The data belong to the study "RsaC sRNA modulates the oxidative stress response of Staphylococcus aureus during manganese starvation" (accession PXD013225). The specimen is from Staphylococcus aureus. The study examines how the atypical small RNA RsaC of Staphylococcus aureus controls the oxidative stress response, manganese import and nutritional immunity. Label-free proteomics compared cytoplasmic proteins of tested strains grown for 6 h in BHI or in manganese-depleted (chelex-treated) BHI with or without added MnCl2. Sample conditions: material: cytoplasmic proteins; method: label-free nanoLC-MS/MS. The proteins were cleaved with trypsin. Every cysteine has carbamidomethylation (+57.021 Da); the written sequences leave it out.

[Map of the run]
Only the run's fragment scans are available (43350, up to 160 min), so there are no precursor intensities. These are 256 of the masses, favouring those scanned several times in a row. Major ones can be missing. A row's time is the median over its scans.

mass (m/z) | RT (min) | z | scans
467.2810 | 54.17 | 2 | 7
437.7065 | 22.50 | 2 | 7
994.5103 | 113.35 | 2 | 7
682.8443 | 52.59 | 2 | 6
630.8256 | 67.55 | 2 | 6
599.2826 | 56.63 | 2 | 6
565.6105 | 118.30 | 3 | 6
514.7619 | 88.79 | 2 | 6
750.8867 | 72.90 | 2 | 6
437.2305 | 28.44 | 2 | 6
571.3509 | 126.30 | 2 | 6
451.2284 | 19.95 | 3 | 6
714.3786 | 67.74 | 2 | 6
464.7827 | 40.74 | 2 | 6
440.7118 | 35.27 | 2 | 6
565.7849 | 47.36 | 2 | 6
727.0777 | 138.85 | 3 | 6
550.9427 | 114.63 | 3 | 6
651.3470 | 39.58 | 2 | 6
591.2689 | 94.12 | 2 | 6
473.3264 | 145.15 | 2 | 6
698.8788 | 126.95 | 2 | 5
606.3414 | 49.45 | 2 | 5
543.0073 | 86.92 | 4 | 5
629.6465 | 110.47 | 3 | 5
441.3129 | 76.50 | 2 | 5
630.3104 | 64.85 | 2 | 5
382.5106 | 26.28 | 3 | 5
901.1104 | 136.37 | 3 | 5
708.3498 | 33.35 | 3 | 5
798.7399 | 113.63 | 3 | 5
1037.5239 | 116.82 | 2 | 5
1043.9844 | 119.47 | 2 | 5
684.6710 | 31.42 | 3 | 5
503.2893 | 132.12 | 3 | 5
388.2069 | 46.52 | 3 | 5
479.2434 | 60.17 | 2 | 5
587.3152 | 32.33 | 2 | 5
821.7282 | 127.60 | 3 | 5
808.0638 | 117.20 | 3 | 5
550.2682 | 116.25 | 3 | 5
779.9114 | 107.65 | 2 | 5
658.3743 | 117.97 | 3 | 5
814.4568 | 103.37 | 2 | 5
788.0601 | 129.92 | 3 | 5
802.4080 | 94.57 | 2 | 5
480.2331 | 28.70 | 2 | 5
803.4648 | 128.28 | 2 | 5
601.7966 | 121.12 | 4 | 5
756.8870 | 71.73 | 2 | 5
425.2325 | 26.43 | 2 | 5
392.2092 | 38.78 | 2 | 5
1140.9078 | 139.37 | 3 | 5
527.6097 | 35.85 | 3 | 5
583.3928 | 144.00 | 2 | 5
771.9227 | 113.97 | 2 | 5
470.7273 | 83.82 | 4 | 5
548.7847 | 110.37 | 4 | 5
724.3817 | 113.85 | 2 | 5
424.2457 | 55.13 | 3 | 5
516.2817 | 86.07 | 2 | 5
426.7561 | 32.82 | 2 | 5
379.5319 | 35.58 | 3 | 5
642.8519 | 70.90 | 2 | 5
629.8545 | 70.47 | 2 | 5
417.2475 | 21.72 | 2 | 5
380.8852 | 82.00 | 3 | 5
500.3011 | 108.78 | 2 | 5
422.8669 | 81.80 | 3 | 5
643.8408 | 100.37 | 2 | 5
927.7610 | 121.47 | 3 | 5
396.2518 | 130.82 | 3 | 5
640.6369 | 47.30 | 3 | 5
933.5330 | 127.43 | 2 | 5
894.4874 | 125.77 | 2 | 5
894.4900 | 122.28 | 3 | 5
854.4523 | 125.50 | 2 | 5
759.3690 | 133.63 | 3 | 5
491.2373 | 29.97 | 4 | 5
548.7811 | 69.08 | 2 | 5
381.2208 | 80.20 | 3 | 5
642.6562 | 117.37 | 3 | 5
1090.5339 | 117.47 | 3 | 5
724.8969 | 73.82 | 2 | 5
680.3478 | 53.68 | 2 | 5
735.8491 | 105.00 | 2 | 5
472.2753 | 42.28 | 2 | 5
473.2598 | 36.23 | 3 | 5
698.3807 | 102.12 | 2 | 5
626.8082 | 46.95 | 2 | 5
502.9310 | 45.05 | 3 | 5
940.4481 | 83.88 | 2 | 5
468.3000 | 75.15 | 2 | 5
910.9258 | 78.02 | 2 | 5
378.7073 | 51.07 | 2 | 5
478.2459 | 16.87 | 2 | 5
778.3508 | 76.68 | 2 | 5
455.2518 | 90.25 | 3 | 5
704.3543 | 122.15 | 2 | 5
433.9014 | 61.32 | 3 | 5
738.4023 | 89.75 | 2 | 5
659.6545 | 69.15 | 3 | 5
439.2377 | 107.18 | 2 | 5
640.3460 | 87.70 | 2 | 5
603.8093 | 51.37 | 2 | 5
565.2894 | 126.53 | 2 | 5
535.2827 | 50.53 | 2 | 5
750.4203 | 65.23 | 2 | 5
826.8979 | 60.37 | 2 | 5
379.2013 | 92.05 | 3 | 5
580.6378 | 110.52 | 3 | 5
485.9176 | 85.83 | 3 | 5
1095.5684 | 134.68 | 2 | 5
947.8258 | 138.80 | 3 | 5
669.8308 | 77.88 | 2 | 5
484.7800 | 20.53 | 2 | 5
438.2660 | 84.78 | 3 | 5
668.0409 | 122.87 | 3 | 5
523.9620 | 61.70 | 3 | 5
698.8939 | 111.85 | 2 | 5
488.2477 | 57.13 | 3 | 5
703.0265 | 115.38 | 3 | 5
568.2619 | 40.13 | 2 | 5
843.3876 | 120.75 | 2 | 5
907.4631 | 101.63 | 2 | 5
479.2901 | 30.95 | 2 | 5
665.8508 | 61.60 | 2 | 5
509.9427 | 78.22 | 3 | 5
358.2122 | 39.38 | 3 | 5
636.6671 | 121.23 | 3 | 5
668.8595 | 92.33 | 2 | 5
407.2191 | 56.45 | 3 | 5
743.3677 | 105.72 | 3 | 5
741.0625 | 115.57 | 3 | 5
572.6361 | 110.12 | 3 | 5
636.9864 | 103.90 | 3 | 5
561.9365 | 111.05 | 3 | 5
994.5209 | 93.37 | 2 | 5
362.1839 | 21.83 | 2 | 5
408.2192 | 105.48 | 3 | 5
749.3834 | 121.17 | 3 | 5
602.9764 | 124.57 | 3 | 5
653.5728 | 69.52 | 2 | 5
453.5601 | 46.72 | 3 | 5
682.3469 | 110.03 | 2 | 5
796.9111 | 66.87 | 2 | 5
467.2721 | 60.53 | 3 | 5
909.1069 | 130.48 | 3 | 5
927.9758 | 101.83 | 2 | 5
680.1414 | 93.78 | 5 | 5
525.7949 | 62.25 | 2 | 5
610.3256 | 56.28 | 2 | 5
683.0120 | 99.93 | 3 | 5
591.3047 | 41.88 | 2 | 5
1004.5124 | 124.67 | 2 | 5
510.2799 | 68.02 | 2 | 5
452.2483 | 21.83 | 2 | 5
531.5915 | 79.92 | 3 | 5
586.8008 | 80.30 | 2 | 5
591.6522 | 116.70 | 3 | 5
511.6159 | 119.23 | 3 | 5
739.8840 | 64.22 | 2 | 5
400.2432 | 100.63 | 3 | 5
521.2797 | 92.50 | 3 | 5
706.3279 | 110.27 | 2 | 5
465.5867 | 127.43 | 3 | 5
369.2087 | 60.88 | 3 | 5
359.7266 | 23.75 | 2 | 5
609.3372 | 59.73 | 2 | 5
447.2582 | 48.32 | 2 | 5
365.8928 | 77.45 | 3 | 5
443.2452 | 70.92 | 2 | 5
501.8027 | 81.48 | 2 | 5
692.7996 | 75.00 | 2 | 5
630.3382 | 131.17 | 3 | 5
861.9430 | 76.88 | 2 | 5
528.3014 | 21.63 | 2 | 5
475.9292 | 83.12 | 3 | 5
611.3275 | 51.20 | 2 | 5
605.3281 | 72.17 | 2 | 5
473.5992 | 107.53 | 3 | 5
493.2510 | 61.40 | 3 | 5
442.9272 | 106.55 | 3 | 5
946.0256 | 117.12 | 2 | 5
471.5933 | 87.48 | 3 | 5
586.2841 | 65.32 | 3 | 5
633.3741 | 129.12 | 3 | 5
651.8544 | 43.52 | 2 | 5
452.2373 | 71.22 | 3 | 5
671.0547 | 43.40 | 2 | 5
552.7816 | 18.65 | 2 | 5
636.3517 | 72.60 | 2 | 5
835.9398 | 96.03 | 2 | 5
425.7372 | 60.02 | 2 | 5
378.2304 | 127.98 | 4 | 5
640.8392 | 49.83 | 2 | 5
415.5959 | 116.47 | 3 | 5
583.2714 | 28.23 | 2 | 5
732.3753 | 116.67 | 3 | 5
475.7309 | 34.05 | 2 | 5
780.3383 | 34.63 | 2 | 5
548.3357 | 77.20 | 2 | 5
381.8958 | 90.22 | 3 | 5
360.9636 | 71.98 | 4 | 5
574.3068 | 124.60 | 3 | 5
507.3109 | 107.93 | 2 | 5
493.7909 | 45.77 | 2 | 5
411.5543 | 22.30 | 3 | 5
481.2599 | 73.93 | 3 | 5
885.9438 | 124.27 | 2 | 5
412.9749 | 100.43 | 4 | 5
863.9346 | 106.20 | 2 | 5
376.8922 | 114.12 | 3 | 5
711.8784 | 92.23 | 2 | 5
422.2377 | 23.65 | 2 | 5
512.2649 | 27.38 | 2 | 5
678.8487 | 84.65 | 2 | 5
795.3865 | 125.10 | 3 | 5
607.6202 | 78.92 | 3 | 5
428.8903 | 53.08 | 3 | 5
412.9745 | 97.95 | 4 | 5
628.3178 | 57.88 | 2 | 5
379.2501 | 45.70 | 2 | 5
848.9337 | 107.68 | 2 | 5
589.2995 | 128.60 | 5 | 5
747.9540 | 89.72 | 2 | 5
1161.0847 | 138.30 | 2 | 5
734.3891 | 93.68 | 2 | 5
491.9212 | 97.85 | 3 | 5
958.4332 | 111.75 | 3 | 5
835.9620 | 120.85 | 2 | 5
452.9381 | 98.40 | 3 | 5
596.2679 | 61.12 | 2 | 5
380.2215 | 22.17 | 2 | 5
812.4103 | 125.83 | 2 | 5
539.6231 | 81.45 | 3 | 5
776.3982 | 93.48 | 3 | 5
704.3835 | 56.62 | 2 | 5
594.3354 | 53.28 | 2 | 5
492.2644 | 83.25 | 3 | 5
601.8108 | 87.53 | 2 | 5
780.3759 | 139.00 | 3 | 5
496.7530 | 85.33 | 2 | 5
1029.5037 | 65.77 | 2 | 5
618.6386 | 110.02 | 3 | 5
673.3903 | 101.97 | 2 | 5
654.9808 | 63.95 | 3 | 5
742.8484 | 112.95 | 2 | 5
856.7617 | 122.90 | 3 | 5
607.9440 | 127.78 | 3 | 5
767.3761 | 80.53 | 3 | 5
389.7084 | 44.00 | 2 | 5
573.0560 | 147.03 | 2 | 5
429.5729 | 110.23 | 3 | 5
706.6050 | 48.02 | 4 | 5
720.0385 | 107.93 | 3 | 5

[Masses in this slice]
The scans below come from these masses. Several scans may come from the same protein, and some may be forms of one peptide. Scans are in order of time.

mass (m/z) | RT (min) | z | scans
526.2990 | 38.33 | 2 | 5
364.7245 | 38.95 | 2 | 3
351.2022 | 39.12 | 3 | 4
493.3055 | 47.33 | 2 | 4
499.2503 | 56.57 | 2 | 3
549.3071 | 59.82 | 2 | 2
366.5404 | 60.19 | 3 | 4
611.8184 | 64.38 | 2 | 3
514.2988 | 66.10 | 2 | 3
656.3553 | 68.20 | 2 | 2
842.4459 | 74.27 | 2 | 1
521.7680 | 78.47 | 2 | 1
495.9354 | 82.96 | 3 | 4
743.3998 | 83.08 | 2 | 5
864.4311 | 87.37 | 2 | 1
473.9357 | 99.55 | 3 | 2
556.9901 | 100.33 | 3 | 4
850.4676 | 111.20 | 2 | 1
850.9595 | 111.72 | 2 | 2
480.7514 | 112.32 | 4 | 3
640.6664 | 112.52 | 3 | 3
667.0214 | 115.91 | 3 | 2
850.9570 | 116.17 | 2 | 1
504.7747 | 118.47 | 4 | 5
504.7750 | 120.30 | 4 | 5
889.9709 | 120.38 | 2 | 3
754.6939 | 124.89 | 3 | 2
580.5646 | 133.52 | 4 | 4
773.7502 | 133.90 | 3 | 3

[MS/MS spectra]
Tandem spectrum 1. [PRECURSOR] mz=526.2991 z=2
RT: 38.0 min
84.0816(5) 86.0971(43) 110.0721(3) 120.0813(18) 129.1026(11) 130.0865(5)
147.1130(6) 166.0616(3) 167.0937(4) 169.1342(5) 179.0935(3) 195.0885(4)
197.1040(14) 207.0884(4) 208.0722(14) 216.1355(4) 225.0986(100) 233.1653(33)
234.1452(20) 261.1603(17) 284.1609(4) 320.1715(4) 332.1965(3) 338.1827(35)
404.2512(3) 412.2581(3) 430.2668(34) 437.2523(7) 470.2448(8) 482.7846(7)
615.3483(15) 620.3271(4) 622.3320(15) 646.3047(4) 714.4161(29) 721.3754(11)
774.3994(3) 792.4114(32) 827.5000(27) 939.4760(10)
Best candidate: SHIVGQPVSK
P(correct): 99%
From: Bifunctional protein FolD (folD, Q99V34)
Peak assignments:
225.0986	b2
86.0971	imm L/I
338.1827	b3
430.2668	y4
714.4161	y7
827.5000	y8
234.1452	y2
622.3320	b6
615.3483	y6
197.1040	a2
129.1026	y1-H2O
482.7846	y9++
437.2523	b4
147.1130	y1
130.0865	y1-NH3
84.0816	imm K-NH3
216.1355	y2-H2O
284.1609	PVS internal
320.1715	b3-H2O
207.0884	b2-H2O
110.0721	imm H
412.2581	y4-H2O
Likely interfering peptide: IFATTDKEK, charge 2, m/z 526.79; its peaks: b2 261.1603, b3 332.1965, y3 404.2512, y5 620.3271, y6 721.3754, y7 792.4114, y8 939.4760

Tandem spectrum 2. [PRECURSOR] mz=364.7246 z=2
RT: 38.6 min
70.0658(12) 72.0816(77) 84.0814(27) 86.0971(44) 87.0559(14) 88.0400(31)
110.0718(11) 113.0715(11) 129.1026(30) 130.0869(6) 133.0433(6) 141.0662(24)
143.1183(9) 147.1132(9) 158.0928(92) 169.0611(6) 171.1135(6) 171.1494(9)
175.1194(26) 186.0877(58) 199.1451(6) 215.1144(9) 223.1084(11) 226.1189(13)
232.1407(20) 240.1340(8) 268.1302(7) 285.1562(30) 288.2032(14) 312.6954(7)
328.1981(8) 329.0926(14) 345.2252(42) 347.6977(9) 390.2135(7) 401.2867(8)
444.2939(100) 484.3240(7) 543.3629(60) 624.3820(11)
Best candidate: NAVVIGR
P(correct): 99%
From: Bifunctional protein FolD (folD, Q99V34)
Peak assignments:
444.2939	y4
158.0928	a2
72.0816	imm V
543.3629	y5
186.0877	b2
86.0971	imm L/I
345.2252	y3
285.1562	b3
175.1194	y1
232.1407	y2
87.0559	a1
143.1183	AV-CO internal
215.1144	y2-NH3
171.1494	VV-CO internal
328.1981	y3-NH3
268.1302	b3-NH3
169.0611	b2-NH3
199.1451	VV internal
171.1135	AV internal

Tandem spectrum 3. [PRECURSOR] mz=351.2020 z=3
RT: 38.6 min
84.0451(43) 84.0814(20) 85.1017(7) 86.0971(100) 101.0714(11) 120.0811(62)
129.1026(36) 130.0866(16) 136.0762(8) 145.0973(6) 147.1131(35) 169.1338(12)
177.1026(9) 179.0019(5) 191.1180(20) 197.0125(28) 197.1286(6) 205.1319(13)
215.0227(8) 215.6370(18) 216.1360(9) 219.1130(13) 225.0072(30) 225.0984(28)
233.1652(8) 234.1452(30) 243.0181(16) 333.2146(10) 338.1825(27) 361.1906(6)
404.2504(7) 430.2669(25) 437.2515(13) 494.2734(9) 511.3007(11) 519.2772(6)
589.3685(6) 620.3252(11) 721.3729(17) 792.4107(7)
Same neutral mass as scan 1, at another charge. Shared peaks include that scan's b2, b3, b4, y1, y2 and y4.
Best candidate: SHIVGQPVSK
P(correct): 99%
From: Bifunctional protein FolD (folD, Q99V34)
Peak assignments:
86.0971	imm L/I
84.0451	imm Q-NH3
129.1026	y1-H2O
147.1131	y1
234.1452	y2
225.0984	b2
338.1825	b3
430.2669	y4
84.0814	imm K-NH3
215.6370	y4++
130.0866	y1-NH3
437.2515	b4
169.1338	PV-CO internal
101.0714	imm Q
333.2146	y3
216.1360	y2-H2O
494.2734	b5
197.1286	PV internal
Likely interfering peptide: IFATTDKEK, charge 3, m/z 351.53; its peaks: y3 404.2504, y4 519.2772, y5 620.3252, y6 721.3729, y7 792.4107

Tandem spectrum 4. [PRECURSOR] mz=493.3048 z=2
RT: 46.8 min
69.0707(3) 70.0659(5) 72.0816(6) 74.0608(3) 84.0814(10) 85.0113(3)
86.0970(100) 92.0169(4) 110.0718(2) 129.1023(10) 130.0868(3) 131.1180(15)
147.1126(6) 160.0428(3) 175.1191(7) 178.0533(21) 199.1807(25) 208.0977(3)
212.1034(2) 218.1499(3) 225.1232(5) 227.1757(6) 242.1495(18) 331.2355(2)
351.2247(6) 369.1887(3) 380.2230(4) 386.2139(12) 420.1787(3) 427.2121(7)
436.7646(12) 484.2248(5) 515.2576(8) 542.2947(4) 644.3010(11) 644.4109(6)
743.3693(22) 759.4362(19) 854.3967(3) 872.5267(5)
Best candidate: ILDGKQIAK
P(correct): 99%
From: Bifunctional protein FolD (folD, Q99V34)
Peak assignments:
86.0970	imm L/I
199.1807	a2
759.4362	y7
436.7646	y8++
84.0814	imm K-NH3
129.1023	y1-H2O
147.1126	y1
644.4109	y6
227.1757	b2
872.5267	y8
380.2230	y7++
130.0868	y1-NH3
218.1499	y2
331.2355	y3
Likely interfering peptide: IQVEEPNR, charge 2, m/z 492.76; its peaks: y1 175.1191, b2 242.1495, y3 386.2139, y4 515.2576, y5 644.3010, y6 743.3693

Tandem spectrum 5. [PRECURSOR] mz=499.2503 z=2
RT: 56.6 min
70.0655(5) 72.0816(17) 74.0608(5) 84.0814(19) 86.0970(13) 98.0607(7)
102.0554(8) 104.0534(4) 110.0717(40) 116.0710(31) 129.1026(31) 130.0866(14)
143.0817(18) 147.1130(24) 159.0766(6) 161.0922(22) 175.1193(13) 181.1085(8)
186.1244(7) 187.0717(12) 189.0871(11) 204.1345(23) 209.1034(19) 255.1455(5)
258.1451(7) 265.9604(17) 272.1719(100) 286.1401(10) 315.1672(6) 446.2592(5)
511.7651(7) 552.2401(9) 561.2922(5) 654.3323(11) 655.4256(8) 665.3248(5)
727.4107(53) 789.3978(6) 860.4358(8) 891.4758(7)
Best candidate: HADIDLEGK
P(correct): 99%
From: a variant or close relative of Bifunctional protein FolD (folD, Q99V34)
Peak assignments:
110.0717	imm H
129.1026	y1-H2O
147.1130	y1
204.1345	y2
84.0814	imm K-NH3
209.1034	b2
130.0866	y1-NH3
86.0970	imm L/I
552.2401	b5
181.1085	a2
102.0554	imm E
860.4358	y8
186.1244	y2-H2O
315.1672	y3-H2O
789.3978	y7
561.2922	y5
446.2592	y4
665.3248	b6

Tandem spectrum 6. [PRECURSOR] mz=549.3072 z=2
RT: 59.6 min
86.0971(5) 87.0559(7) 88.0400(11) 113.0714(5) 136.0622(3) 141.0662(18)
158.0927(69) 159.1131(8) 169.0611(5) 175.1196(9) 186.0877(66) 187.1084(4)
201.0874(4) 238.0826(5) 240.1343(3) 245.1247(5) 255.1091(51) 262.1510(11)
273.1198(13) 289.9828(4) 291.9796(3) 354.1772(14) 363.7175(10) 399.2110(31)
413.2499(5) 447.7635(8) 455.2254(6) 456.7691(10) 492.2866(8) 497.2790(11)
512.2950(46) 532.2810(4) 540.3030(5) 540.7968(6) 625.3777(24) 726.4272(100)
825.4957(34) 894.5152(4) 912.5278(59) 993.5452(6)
Best candidate: NASVTILHSR
P(correct): 99%
From: Bifunctional protein FolD (folD, Q99V34)
Peak assignments:
726.4272	y6
158.0927	a2
186.0877	b2
912.5278	y8
255.1091	b3-H2O
512.2950	y4
825.4957	y7
399.2110	y3
625.3777	y5
354.1772	b4-H2O
273.1198	b3
262.1510	y2
456.7691	y8++
363.7175	y6++
175.1196	y1
159.1131	SV-CO internal
447.7635	y8-H2O++
492.2866	y9++
87.0559	a1
455.2254	b5-H2O
540.7968	parent-NH3++
540.3030	parent-H2O++
413.2499	y7++
86.0971	imm L/I
169.0611	b2-NH3
245.1247	a3
187.1084	SV internal
894.5152	y8-H2O

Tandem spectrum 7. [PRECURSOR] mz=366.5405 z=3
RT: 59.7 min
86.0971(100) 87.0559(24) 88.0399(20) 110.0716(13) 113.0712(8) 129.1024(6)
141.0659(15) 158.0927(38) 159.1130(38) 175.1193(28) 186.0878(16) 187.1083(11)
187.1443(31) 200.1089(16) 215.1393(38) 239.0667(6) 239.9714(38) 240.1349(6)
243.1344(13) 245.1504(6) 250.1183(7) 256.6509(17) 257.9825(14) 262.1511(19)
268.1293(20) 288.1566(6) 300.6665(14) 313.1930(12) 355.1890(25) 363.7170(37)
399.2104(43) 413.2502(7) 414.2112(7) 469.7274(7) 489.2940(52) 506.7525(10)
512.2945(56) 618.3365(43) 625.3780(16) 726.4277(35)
The same neutral mass as scan 6, in a different charge state and at about the same time. The peaks in common include that scan's y1, y2, y3, y4, y5, y6, y6++ and y7++.
Best candidate: NASVTILHSR
P(correct): 99%
From: Bifunctional protein FolD (folD, Q99V34)
Peak assignments:
86.0971	imm L/I
512.2945	y4
399.2104	y3
158.0927	a2
215.1393	TI internal
159.1130	SV-CO internal
363.7170	y6++
726.4277	y6
187.1443	TI-CO internal
175.1193	y1
87.0559	a1
262.1511	y2
256.6509	y4++
625.3780	y5
186.0878	b2
200.1089	y3++
110.0716	imm H
313.1930	y5++
187.1083	SV internal
413.2502	y7++
288.1566	SVT internal

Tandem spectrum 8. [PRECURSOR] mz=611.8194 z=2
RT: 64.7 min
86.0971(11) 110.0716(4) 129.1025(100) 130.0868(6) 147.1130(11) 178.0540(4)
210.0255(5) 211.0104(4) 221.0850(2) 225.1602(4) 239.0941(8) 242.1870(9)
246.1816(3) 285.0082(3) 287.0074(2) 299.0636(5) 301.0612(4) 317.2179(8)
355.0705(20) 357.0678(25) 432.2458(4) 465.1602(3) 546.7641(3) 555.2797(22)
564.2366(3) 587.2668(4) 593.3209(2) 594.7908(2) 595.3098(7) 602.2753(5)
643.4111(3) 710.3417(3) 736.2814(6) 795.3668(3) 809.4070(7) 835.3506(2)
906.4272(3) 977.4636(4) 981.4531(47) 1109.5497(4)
Best candidate: LKGDVDYDAVK
P(correct): 99%
From: Bifunctional protein FolD (folD, Q99V34)
Peak assignments:
129.1025	y1-H2O
981.4531	y9
555.2797	y10++
147.1130	y1
86.0971	imm L/I
242.1870	b2
317.2179	y3
809.4070	y7
595.3098	y5
130.0868	y1-NH3
225.1602	b2-NH3
1109.5497	y10
977.4636	b9
432.2458	y4
246.1816	y2
546.7641	y10-NH3++
906.4272	b8
710.3417	y6
465.1602	DYDA internal

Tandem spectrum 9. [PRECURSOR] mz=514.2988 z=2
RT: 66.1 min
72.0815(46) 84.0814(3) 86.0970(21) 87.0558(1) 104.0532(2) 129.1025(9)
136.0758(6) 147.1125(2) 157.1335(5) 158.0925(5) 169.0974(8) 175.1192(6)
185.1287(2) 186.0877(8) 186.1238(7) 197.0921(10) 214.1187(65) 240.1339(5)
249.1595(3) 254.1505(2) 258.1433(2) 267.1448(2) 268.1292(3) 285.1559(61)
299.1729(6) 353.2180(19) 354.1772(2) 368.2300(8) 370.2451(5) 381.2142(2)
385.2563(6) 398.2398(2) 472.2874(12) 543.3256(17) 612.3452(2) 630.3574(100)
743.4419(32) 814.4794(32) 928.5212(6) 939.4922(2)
Best candidate: NVAVELLNR
P(correct): 90%
From: Type I restriction enzyme endonuclease subunit (V5YQR4)
Peak assignments:
214.1187	b2
285.1559	b3
72.0815	imm V
743.4419	y6
814.4794	y7
86.0970	imm L/I
197.0921	b2-NH3
186.1238	a2
175.1192	y1
158.0925	y1-NH3
268.1292	b3-NH3
267.1448	b3-H2O
87.0558	a1

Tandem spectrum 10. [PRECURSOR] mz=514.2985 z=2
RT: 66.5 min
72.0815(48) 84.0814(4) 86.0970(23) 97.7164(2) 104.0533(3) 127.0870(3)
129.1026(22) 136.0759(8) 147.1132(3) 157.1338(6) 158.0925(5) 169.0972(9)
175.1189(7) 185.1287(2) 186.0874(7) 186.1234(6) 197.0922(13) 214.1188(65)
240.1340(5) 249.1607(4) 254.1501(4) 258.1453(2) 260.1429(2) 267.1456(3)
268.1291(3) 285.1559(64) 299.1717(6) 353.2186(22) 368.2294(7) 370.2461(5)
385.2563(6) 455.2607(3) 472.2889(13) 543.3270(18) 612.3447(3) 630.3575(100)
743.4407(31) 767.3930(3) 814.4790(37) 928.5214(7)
The same precursor as scan 9 and at about the same time. The peaks in common include that scan's b2, b3, y1, y6 and y7.
Best candidate: NVAVELLNR
P(correct): 90%
From: Type I restriction enzyme endonuclease subunit (V5YQR4)
Peak assignments:
214.1188	b2
285.1559	b3
72.0815	imm V
814.4790	y7
743.4407	y6
86.0970	imm L/I
197.0922	b2-NH3
175.1189	y1
186.1234	a2
158.0925	y1-NH3
267.1456	b3-H2O
268.1291	b3-NH3

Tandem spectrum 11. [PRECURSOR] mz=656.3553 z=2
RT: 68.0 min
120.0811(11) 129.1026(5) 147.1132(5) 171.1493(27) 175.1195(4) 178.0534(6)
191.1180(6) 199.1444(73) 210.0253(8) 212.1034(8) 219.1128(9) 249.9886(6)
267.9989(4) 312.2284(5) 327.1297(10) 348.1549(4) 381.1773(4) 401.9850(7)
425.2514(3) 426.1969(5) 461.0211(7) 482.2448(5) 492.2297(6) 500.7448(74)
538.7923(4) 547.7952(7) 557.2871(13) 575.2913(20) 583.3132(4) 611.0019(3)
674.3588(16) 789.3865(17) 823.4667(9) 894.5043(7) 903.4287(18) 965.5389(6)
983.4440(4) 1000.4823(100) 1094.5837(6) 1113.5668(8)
Best candidate: VVIPNDVSNQAR
P(correct): 99%
From: Lipoprotein (gmpC, A0A6B1RUQ9)
Peak assignments:
1000.4823	y9
500.7448	y9++
199.1444	b2
171.1493	a2
575.2913	y5
903.4287	y8
789.3865	y7
674.3588	y6
557.2871	y10++
327.1297	PND internal
212.1034	PN internal
1113.5668	y10
492.2297	y9-NH3++
426.1969	PNDV internal
312.2284	b3
175.1195	y1
Likely interfering peptide: FAEAAGGKGYTIK, charge 2, m/z 656.85; its peaks: y1 147.1132, b2 219.1128, b3 348.1549, y8 823.4667, y9 894.5043, y10 965.5389, y11 1094.5837

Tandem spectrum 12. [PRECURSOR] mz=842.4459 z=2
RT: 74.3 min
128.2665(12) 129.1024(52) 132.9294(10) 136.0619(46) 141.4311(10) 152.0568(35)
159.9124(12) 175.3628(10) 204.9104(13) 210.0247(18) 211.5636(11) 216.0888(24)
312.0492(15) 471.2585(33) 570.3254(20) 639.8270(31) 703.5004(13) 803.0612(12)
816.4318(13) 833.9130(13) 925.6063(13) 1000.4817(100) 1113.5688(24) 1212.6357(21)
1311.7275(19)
Best candidate: DGAKVVIPNDVSNQAR picked at isotope +1
P(correct): 90%
From: Lipoprotein (gmpC, A0A6B1RUQ9)
Peak assignments:
1000.4817	y9
471.2585	b5
1113.5688	y10
1212.6357	y11
570.3254	b6

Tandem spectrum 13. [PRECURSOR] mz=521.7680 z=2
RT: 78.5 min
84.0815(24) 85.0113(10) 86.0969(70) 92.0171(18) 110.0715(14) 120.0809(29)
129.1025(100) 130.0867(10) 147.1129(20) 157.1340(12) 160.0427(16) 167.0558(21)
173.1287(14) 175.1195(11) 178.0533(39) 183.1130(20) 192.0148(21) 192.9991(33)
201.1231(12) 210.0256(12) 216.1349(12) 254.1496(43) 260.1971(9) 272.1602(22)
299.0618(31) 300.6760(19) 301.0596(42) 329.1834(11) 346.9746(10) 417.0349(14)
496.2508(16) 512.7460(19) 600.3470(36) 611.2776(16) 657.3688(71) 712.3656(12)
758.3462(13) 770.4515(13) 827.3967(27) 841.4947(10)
Best candidate: SKDMASYLK
P(correct): 99%
From: Bifunctional protein FolD (folD, Q99V34)
Peak assignments:
129.1025	y1-H2O
86.0969	imm L/I
827.3967	y7
84.0815	imm K-NH3
147.1129	y1
712.3656	y6
216.1349	b2
130.0867	y1-NH3
260.1971	y2
Likely interfering peptide: LSALGPGGLTR, charge 2, m/z 521.31; its peaks: y1 175.1195, b2 201.1231, b3 272.1602, y6 600.3470, y7 657.3688, y8 770.4515, y9 841.4947

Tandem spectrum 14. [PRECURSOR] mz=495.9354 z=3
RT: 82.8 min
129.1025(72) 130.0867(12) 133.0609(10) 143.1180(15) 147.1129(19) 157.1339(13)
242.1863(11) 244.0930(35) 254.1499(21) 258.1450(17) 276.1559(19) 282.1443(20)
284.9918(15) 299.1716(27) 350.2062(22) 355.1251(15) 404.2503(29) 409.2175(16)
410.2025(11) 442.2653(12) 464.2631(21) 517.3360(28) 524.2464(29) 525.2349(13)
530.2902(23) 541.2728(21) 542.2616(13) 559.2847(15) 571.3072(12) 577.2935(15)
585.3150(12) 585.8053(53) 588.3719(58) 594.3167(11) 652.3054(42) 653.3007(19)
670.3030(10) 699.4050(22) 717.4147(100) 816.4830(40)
Best candidate: QGLQDQVEALKEK
P(correct): 99%
From: Bifunctional protein FolD (folD, Q99V34)
Peak assignments:
717.4147	y6
129.1025	y1-H2O
588.3719	y5
585.8053	y10-NH3++
652.3054	b6-H2O
816.4830	y7
244.0930	QD internal
524.2464	b5-H2O
404.2503	y3
517.3360	y4
299.1716	b3
530.2902	y9++
699.4050	y6-H2O
350.2062	y6-H2O++
464.2631	y8-NH3++
282.1443	b3-NH3
276.1559	y2
147.1129	y1
258.1450	y2-H2O
409.2175	b4-H2O
542.2616	b5
525.2349	b5-NH3
585.3150	y10-H2O++
442.2653	EALK internal
130.0867	y1-NH3
410.2025	b4-NH3
594.3167	y10++
242.1863	LK internal

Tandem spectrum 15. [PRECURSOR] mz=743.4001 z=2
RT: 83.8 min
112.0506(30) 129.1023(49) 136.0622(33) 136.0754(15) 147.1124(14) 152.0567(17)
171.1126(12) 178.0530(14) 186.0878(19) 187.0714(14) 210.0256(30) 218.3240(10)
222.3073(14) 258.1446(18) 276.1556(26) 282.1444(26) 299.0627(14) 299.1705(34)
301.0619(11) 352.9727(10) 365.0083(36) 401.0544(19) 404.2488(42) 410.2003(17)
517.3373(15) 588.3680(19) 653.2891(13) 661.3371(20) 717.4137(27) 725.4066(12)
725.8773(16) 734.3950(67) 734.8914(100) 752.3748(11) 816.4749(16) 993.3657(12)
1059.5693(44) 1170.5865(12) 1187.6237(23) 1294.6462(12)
Same neutral mass as scan 14, at another charge. The peaks in common include that scan's b3, y1, y2, y3, y4, y5, y6 and y7.
Best candidate: QGLQDQVEALKEK
P(correct): 99%
From: Bifunctional protein FolD (folD, Q99V34)
Peak assignments:
734.8914	parent-NH3++
734.3950	parent-H2O++
129.1023	y1-H2O
1059.5693	y9
404.2488	y3
299.1705	b3
717.4137	y6
282.1444	b3-NH3
276.1556	y2
1187.6237	y10
661.3371	b12-H2O++
186.0878	b2
588.3680	y5
258.1446	y2-H2O
410.2003	b4-NH3
816.4749	y7
517.3373	y4
147.1124	y1
653.2891	b6-NH3
1170.5865	y10-NH3
171.1126	GL internal

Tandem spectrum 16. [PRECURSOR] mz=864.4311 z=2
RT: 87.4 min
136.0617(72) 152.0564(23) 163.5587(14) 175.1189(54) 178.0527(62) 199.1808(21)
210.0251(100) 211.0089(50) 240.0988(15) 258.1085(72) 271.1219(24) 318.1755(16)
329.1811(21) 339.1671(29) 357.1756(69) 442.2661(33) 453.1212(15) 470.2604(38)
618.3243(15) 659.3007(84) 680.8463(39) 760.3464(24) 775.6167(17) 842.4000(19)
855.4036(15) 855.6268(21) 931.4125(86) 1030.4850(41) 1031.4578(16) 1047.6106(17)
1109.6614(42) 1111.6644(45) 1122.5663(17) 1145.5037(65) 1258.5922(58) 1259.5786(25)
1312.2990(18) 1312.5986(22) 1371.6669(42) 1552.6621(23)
Best candidate: EGAVIIDVGNTPDENGK
P(correct): 90%
From: Bifunctional protein FolD (folD, Q99V34)
Peak assignments:
931.4125	y9
659.3007	y6
258.1085	b3
357.1756	b4
1145.5037	y11
1258.5922	y12
1371.6669	y13
1030.4850	y10
470.2604	b5
442.2661	a5
339.1671	b4-H2O
760.3464	y7
329.1811	a4
318.1755	y3
240.0988	b3-H2O

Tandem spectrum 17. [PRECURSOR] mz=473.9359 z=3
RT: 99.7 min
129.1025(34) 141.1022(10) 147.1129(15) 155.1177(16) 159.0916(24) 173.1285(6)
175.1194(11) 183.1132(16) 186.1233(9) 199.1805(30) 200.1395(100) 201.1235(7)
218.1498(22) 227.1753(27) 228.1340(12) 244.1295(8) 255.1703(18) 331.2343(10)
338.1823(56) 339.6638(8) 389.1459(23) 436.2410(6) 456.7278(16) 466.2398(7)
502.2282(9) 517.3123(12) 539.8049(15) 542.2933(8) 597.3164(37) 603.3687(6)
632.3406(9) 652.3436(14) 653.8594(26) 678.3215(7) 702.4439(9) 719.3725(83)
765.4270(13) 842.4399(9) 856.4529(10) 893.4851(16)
Against scan 4, this peptide measures about 434.19 Da heavier. Shared peaks include that scan's b2. Shifted by that mass, divided by the ion's charge: that scan's y2 to 652.3436 (y5 here), y3 to 765.4270 (y6 here), y7++ to 597.3164 (y10++ here), y8++ to 653.8594 (y11++ here).
Best candidate: ILDGKQIAKDYR
P(correct): 99%
From: Bifunctional protein FolD (folD, Q99V34)
Peak assignments:
338.1823	y2
597.3164	y10++
199.1805	a2
227.1753	b2
653.8594	y11++
893.4851	y7
539.8049	y9++
652.3436	y5
765.4270	y6
175.1194	y1
436.2410	y11+++
Likely interfering peptide: NISDWIAK, charge 2, m/z 473.75; its peaks: y1 147.1129, y2 218.1498, b2 228.1340, y3 331.2343, y4 517.3123, y5 632.3406, y6 719.3725

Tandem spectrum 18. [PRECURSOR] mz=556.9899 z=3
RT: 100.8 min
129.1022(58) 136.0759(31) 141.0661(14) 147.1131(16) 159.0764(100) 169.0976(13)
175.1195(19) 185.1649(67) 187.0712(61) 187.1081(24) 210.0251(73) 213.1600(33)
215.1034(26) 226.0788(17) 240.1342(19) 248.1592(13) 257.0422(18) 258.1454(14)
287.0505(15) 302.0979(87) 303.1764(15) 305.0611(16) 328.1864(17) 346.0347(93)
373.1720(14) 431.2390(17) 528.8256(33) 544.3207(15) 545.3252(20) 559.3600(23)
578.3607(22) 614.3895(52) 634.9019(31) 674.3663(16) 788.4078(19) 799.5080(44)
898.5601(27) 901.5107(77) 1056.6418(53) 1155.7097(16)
Best candidate: DADVIVSAVGKPGLVTK
P(correct): 99%
From: a variant or close relative of Bifunctional protein FolD (folD, Q99V34)
Peak assignments:
159.0764	a2
302.0979	b3
185.1649	VI-CO internal
187.0712	b2
129.1022	y1-H2O
1056.6418	y11
614.3895	y6
799.5080	y8
528.8256	y11++
213.1600	VI internal
634.9019	y13++
215.1034	DV internal
187.1081	VS internal
578.3607	y12++
240.1342	VSA-H2O internal
328.1864	DVI internal
147.1131	y1
1155.7097	y12
258.1454	VSA internal
169.0976	VS-H2O internal
248.1592	y2

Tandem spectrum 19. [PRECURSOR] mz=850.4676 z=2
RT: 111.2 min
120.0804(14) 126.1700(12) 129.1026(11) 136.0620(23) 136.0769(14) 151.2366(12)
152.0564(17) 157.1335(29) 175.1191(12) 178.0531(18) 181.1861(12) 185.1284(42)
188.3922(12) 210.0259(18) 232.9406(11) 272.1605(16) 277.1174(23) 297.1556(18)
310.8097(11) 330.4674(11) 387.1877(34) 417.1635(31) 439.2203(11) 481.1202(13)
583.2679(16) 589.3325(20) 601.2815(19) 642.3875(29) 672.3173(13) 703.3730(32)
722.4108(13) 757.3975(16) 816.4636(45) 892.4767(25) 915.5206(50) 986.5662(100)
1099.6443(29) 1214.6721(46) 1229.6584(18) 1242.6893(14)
Best candidate: ALSDVDIAVINNGVATK
P(correct): 99%
From: Lipoprotein (gmpC, A0A6B1RUQ9)
Peak assignments:
986.5662	y10
915.5206	y9
1214.6721	y12
816.4636	y8
185.1284	b2
387.1877	b4
703.3730	y7
417.1635	SDVD internal
157.1335	a2
1099.6443	y11
589.3325	y6
601.2815	b6
583.2679	b6-H2O
272.1605	b3
129.1026	y1-H2O

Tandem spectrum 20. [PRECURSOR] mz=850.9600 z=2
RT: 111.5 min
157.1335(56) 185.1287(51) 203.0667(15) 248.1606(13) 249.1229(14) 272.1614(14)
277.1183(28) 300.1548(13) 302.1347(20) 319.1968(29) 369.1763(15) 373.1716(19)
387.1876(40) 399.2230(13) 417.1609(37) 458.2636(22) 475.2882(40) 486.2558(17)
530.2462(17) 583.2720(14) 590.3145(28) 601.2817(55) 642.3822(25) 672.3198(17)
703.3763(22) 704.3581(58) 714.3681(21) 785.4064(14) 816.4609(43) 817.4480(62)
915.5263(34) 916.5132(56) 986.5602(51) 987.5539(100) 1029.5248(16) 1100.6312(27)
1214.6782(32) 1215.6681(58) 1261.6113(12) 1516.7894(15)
Compared with scan 19, this peptide measures about 0.98 Da heavier. Shared peaks include scan 19's b2, b3, b4 and b6. Shifted by that mass: that scan's y6 to 590.3145, y7 to 704.3581, y8 to 817.4480, y9 to 916.5132, y10 to 987.5539.
Best candidate: ALSDVDIAVINN(deam)GVATK
P(correct): 99%
From: Lipoprotein (gmpC, A0A6B1RUQ9)
Peak assignments:
987.5539	y10
817.4480	y8
1215.6681	y12
704.3581	y7
916.5132	y9
157.1335	a2
601.2817	b6
185.1287	b2
475.2882	y5
387.1876	b4
417.1609	SDVD internal
319.1968	y3
590.3145	y6
1100.6312	y11
458.2636	y5-NH3
714.3681	b7
302.1347	SDV internal
486.2558	b5
203.0667	SD internal
369.1763	b4-H2O
1516.7894	y15
583.2720	b6-H2O
272.1614	b3
785.4064	b8
300.1548	DIA internal
399.2230	VDIA internal
248.1606	y2

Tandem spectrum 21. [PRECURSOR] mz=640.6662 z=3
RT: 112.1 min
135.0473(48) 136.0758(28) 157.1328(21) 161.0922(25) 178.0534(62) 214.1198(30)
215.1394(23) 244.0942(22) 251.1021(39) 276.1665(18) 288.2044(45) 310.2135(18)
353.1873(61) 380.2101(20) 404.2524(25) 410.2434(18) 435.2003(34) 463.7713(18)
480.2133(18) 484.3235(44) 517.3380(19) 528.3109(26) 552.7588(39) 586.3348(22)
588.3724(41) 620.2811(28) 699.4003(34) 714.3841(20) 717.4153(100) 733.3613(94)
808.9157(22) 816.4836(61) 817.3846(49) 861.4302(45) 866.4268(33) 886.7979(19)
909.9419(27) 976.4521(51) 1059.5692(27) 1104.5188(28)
Compared with scan 15, the neutral mass is about 434.19 Da heavier. The peaks in common include scan 15's y3, y4, y5, y6, y7 and y9. Shifted by that mass: scan 15's b2 to 620.2811 (b5 here), b3 to 733.3613 (b6 here).
Best candidate: DYRQGLQDQVEALKEK
P(correct): 99%
From: Bifunctional protein FolD (folD, Q99V34)
Peak assignments:
717.4153	y6
733.3613	b6
816.4836	y7
976.4521	b8
861.4302	b7
588.3724	y5
552.7588	b9++
251.1021	a2
435.2003	b3
699.4003	y6-H2O
136.0758	imm Y
620.2811	b5
1104.5188	b9
1059.5692	y9
404.2524	y3
244.0942	QD internal
517.3380	y4
463.7713	y8-H2O++
480.2133	b8-NH3++

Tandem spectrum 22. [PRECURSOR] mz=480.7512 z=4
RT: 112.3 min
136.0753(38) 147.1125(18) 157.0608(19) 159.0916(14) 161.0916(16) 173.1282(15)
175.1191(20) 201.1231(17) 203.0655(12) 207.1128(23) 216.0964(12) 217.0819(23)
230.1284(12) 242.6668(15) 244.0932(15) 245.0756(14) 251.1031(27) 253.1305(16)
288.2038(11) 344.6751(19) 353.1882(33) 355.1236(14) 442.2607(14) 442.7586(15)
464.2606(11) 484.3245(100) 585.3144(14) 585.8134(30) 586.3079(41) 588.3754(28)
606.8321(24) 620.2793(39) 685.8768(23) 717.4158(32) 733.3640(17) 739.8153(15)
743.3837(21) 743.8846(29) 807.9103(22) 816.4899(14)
Same neutral mass as scan 21, in a different charge state and at about the same time. Recurring here: that scan's b5, b6, y5, y6 and y7.
Best candidate: DYRQGLQDQVEALKEK
P(correct): 90%
From: Bifunctional protein FolD (folD, Q99V34)
Peak assignments:
620.2793	b5
136.0753	imm Y
717.4158	y6
585.8134	y10-NH3++
588.3754	y5
251.1031	a2
147.1125	y1
733.3640	b6
585.3144	y10-H2O++
816.4899	y7
464.2606	y8-NH3++

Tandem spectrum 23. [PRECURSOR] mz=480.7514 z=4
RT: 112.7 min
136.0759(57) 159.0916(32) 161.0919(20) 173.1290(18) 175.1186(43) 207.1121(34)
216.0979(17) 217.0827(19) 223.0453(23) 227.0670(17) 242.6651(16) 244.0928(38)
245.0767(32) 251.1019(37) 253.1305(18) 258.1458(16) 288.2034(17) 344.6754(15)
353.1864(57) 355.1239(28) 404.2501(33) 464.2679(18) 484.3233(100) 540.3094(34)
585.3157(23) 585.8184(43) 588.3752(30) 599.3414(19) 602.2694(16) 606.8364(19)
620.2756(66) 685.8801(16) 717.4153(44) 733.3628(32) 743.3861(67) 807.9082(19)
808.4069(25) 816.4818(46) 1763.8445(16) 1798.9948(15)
Same neutral mass as scan 21, in a different charge state. Recurring here: that scan's b5, b6, y3, y5, y6 and y7.
Best candidate: DYRQGLQDQVEALKEK
P(correct): 90%
From: Bifunctional protein FolD (folD, Q99V34)
Peak assignments:
620.2756	b5
136.0759	imm Y
816.4818	y7
717.4153	y6
251.1019	a2
404.2501	y3
733.3628	b6
588.3752	y5
585.3157	y10-H2O++
464.2679	y8-NH3++
258.1458	y2-H2O
602.2694	b5-H2O

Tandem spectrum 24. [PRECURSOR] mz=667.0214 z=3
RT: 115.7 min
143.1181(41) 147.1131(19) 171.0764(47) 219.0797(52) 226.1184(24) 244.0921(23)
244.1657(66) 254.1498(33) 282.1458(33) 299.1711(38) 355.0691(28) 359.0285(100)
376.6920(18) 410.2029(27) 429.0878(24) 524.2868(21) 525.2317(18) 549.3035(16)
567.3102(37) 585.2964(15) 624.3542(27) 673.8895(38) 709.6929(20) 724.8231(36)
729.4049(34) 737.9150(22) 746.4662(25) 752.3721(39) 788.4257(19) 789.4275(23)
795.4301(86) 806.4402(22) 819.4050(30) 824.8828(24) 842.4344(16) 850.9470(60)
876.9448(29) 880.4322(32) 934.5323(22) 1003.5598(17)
Best candidate: (pyro)-QGLQDQVEALKEKGFTPK
P(correct): 99%
From: Bifunctional protein FolD (folD, Q99V34)
Peak assignments:
795.4301	y14++
244.1657	y2
850.9470	y15-NH3++
673.8895	y12++
299.1711	GLQ internal
729.4049	y13-NH3++
282.1458	b3
254.1498	a3
819.4050	b15-NH3++
410.2029	b4
624.3542	y11++
244.0921	QD internal
806.4402	y7
737.9150	y13++
934.5323	y8
788.4257	y7-H2O
147.1131	y1
525.2317	b5
549.3035	y5

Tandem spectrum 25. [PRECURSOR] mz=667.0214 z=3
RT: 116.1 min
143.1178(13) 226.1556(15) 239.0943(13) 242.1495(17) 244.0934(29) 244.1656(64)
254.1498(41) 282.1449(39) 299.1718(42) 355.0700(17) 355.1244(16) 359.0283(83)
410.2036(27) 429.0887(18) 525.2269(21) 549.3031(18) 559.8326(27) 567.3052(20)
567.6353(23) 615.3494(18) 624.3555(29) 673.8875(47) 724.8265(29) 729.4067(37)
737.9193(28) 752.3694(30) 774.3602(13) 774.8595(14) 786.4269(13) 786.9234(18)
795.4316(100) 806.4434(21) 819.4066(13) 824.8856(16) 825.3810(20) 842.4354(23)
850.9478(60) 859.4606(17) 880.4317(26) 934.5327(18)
The same precursor as scan 24 and at about the same time. Shared peaks include that scan's y2, y5, y7, y8, y11++, y12++, y13++ and y14++.
Best candidate: (pyro)-QGLQDQVEALKEKGFTPK
P(correct): 99%
From: Bifunctional protein FolD (folD, Q99V34)
Peak assignments:
795.4316	y14++
244.1656	y2
850.9478	y15-NH3++
673.8875	y12++
299.1718	GLQ internal
254.1498	a3
282.1449	b3
729.4067	y13-NH3++
244.0934	QD internal
624.3555	y11++
737.9193	y13++
559.8326	y10++
410.2036	b4
525.2269	b5
806.4434	y7
549.3031	y5
934.5327	y8
786.9234	y14-NH3++
615.3494	y11-H2O++
859.4606	y15++
242.1495	LQ internal
226.1556	y2-H2O
786.4269	y14-H2O++
819.4066	b15-NH3++

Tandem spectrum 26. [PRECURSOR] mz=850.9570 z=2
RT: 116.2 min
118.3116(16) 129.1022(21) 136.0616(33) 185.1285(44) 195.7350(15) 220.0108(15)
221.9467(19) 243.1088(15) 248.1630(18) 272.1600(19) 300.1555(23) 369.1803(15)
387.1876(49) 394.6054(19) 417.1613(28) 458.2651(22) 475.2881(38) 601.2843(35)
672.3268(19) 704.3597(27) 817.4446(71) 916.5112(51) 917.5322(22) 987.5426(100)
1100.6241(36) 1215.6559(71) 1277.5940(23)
Same precursor as scan 20, but 5 min later. Shared peaks include that scan's y2, y5, y7, y8, y9, y10, y11 and y12.
Best candidate: ALSDVDIAVINN(deam)GVATK
P(correct): 95%
From: Lipoprotein (gmpC, A0A6B1RUQ9)
Peak assignments:
987.5426	y10
1215.6559	y12
817.4446	y8
916.5112	y9
387.1876	b4
185.1285	b2
475.2881	y5
1100.6241	y11
601.2843	b6
417.1613	SDVD internal
704.3597	y7
300.1555	DIA internal
458.2651	y5-NH3
129.1022	y1-H2O
272.1600	b3
248.1630	y2
369.1803	b4-H2O

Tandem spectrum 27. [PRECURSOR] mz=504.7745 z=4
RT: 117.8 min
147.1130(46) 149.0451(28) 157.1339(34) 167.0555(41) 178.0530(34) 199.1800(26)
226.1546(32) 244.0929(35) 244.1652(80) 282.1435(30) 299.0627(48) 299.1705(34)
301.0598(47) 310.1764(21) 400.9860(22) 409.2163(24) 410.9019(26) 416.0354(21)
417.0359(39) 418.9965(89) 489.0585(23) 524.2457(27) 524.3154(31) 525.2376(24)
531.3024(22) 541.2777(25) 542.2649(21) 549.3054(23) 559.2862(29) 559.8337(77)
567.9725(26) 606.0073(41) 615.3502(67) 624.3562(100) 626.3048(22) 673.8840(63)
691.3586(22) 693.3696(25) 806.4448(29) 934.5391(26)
Compared with scan 24, the neutral mass is about 17.03 Da heavier. Shared peaks include scan 24's y1, y2, y5, y7, y8, y11++ and y12++. Shifted by that mass: scan 24's b3 to 299.1705, b5 to 542.2649.
Best candidate: QGLQDQVEALKEKGFTPK
P(correct): 99%
From: Bifunctional protein FolD (folD, Q99V34)
Peak assignments:
624.3562	y11++
244.1652	y2
559.8337	y10++
615.3502	y11-H2O++
673.8840	y12++
147.1130	y1
244.0929	QD internal
299.1705	b3
226.1546	y2-H2O
524.3154	y9++
282.1435	b3-NH3
806.4448	y7
524.2457	b5-H2O
934.5391	y8
409.2163	b4-H2O
525.2376	b5-NH3
549.3054	y5
542.2649	b5

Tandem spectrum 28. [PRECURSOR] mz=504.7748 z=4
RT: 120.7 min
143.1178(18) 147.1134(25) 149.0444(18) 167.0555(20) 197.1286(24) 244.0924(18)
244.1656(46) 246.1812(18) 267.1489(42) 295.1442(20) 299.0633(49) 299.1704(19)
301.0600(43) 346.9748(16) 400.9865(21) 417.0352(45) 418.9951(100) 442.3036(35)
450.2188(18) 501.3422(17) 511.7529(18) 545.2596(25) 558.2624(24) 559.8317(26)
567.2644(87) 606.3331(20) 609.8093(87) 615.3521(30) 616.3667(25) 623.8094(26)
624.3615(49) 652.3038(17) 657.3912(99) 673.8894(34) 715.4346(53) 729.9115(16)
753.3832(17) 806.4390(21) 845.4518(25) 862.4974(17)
Same precursor as scan 27, but 3 min later. Recurring here: scan 27's b3, y1, y2, y7, y10++, y11++ and y12++.
Best candidate: QGLQDQVEALKEKGFTPK
P(correct): 90%
From: Bifunctional protein FolD (folD, Q99V34)
Peak assignments:
624.3615	y11++
244.1656	y2
673.8894	y12++
615.3521	y11-H2O++
559.8317	y10++
147.1134	y1
806.4390	y7
299.1704	b3
652.3038	b6-H2O

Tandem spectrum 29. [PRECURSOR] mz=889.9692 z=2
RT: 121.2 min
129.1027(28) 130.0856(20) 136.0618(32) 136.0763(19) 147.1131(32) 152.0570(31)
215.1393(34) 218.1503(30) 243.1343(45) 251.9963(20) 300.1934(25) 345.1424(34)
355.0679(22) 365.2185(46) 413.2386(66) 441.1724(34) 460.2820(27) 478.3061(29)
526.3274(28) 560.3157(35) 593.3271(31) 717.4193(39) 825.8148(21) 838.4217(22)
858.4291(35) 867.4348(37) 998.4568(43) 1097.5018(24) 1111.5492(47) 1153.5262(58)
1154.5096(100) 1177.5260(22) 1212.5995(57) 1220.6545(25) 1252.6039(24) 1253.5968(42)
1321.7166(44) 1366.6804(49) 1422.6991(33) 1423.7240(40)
Best candidate: LSVILVGN(deam)DGASQSYVR
P(correct): 80%
Alternatives: something else, 20%
From: Bifunctional protein FolD (folD, Q99V34), if the peptide is right
Peak assignments:
1154.5096	y11
1366.6804	y13
1253.5968	y12
867.4348	y8
300.1934	b3
1097.5018	y10
136.0763	imm Y

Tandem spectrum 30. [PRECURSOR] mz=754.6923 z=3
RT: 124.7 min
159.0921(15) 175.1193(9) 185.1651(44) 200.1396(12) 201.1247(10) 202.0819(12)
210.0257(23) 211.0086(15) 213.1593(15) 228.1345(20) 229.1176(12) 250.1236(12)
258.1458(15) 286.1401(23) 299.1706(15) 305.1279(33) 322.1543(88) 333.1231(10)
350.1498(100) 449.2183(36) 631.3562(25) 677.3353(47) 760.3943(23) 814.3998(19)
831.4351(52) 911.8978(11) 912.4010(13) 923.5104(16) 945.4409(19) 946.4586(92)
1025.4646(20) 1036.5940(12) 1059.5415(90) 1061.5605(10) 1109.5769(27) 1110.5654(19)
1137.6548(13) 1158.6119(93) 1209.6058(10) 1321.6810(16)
Best candidate: VIGGIDDDFTANVMHPNQYR
P(correct): 90%
From: ATP-binding cassette domain-containing protein (GO793_16710, A0A6B0BS66)
Peak assignments:
677.3353	y5
185.1651	a2
449.2183	y3-NH3
1025.4646	y18++
945.4409	y7
814.3998	y6
213.1593	b2
912.4010	y15++ 13C
911.8978	y15++
175.1193	y1

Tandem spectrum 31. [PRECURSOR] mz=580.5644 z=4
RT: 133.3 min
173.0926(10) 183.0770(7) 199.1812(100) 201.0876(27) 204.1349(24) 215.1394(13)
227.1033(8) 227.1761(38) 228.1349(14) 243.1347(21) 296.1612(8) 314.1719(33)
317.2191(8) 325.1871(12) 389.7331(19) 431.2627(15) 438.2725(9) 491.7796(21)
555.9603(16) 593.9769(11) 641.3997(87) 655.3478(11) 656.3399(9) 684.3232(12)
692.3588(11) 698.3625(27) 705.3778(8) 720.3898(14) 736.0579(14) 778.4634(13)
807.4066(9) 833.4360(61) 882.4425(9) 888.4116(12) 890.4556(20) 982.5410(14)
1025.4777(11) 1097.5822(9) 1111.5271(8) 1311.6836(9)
Best candidate: ILEAINPEKDVDGFHPINIGK
P(correct): 99%
From: Bifunctional protein FolD (folD, Q99V34)
Peak assignments:
199.1812	a2
641.3997	y6
833.4360	y15++
227.1761	b2
314.1719	LEA internal
698.3625	y19+++
201.0876	EA internal
204.1349	y2
491.7796	y9++
243.1347	LE internal
890.4556	y16++
389.7331	y7++
555.9603	y15+++
431.2627	y4
228.1349	IN internal
720.3898	y13++
736.0579	y20+++
982.5410	y9
215.1394	LE-CO internal
778.4634	y7
684.3232	PEKDVD internal
325.1871	INP internal
593.9769	y16+++
655.3478	y18+++
173.0926	EA-CO internal
656.3399	y12++
1097.5822	y10
438.2725	PINI internal
1311.6836	y12
317.2191	y3
227.1033	PE internal
296.1612	LEA-H2O internal
183.0770	EA-H2O internal

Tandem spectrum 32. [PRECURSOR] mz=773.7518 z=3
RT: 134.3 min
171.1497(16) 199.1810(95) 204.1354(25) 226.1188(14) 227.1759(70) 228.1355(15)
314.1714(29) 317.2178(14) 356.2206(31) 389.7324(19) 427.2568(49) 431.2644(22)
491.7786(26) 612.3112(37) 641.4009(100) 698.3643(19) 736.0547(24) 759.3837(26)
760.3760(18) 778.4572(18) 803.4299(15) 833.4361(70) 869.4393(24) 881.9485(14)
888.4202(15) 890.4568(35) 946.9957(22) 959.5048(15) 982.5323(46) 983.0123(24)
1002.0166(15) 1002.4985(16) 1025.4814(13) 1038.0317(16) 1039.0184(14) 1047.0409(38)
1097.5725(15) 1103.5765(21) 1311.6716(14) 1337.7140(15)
Same neutral mass as scan 31, in a different charge state. Shared peaks include scan 31's y7++, y9++, y10, y12, y15++, y16++, y19+++ and y20+++.
Best candidate: ILEAINPEKDVDGFHPINIGK
P(correct): 99%
From: Bifunctional protein FolD (folD, Q99V34)
Peak assignments:
641.4009	y6
199.1810	a2
227.1759	b2
833.4361	y15++
427.2568	b4
1047.0409	y19++
890.4568	y16++
356.2206	b3
314.1714	LEA internal
491.7786	y9++
204.1354	y2
736.0547	y20+++
946.9957	y17++
431.2644	y4
1103.5765	y20++
389.7324	y7++
698.3643	y19+++
778.4572	y7
1038.0317	y19-H2O++
1002.0166	b18++
1337.7140	b12
228.1355	IN internal
1097.5725	y10
881.9485	y16-NH3++
317.2178	y3
1311.6716	y12

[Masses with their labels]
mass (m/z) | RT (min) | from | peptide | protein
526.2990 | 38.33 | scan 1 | SHIVGQPVSK | folD
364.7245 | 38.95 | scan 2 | NAVVIGR | folD
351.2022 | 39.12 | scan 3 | SHIVGQPVSK | folD
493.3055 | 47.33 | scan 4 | ILDGKQIAK | folD
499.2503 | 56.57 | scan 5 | HADIDLEGK | a variant or close relative of folD
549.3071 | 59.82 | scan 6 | NASVTILHSR | folD
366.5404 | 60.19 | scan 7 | NASVTILHSR | folD
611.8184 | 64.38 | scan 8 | LKGDVDYDAVK | folD
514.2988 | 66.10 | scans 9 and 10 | NVAVELLNR | Type I restriction enzyme endonuclease subunit (V5YQR4)
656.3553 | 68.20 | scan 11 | VVIPNDVSNQAR | gmpC
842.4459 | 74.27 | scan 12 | DGAKVVIPNDVSNQAR picked at isotope +1 | gmpC
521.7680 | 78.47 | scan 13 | SKDMASYLK | folD
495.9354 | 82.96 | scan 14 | QGLQDQVEALKEK | folD
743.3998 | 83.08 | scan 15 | QGLQDQVEALKEK | folD
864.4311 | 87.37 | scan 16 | EGAVIIDVGNTPDENGK | folD
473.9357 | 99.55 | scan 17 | ILDGKQIAKDYR | folD
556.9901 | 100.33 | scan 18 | DADVIVSAVGKPGLVTK | a variant or close relative of folD
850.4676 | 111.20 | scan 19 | ALSDVDIAVINNGVATK | gmpC
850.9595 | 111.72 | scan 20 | ALSDVDIAVINN(deam)GVATK | gmpC
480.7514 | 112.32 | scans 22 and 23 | DYRQGLQDQVEALKEK | folD
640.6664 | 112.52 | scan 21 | DYRQGLQDQVEALKEK | folD
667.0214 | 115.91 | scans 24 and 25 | (pyro)-QGLQDQVEALKEKGFTPK | folD
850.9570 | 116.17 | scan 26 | ALSDVDIAVINN(deam)GVATK | gmpC
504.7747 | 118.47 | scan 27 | QGLQDQVEALKEKGFTPK | folD
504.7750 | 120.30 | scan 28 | QGLQDQVEALKEKGFTPK | folD
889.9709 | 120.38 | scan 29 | LSVILVGN(deam)DGASQSYVR (uncertain) | folD, if the peptide is right
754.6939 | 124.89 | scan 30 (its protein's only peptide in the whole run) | VIGGIDDDFTANVMHPNQYR | ATP-binding cassette domain-containing protein (A0A6B0BS66) (rests on one peptide)
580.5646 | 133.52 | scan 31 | ILEAINPEKDVDGFHPINIGK | folD
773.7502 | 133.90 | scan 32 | ILEAINPEKDVDGFHPINIGK | folD

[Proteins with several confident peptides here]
- Scans 1, 2, 3, 4, 5, 6, 7, 8, 13, 14, 15, 16, 17, 18, 21, 22, 23, 24, 25, 27, 28, 31 and 32: 14 peptides of Bifunctional protein FolD (folD, Q99V34) or of its close relatives. Scan 29 may belong here too.
- Scans 11, 12, 19, 20 and 26: 3 peptides of Lipoprotein (gmpC, A0A6B1RUQ9). These scans cover residues 121-136 and 182-198 of its 280 residues.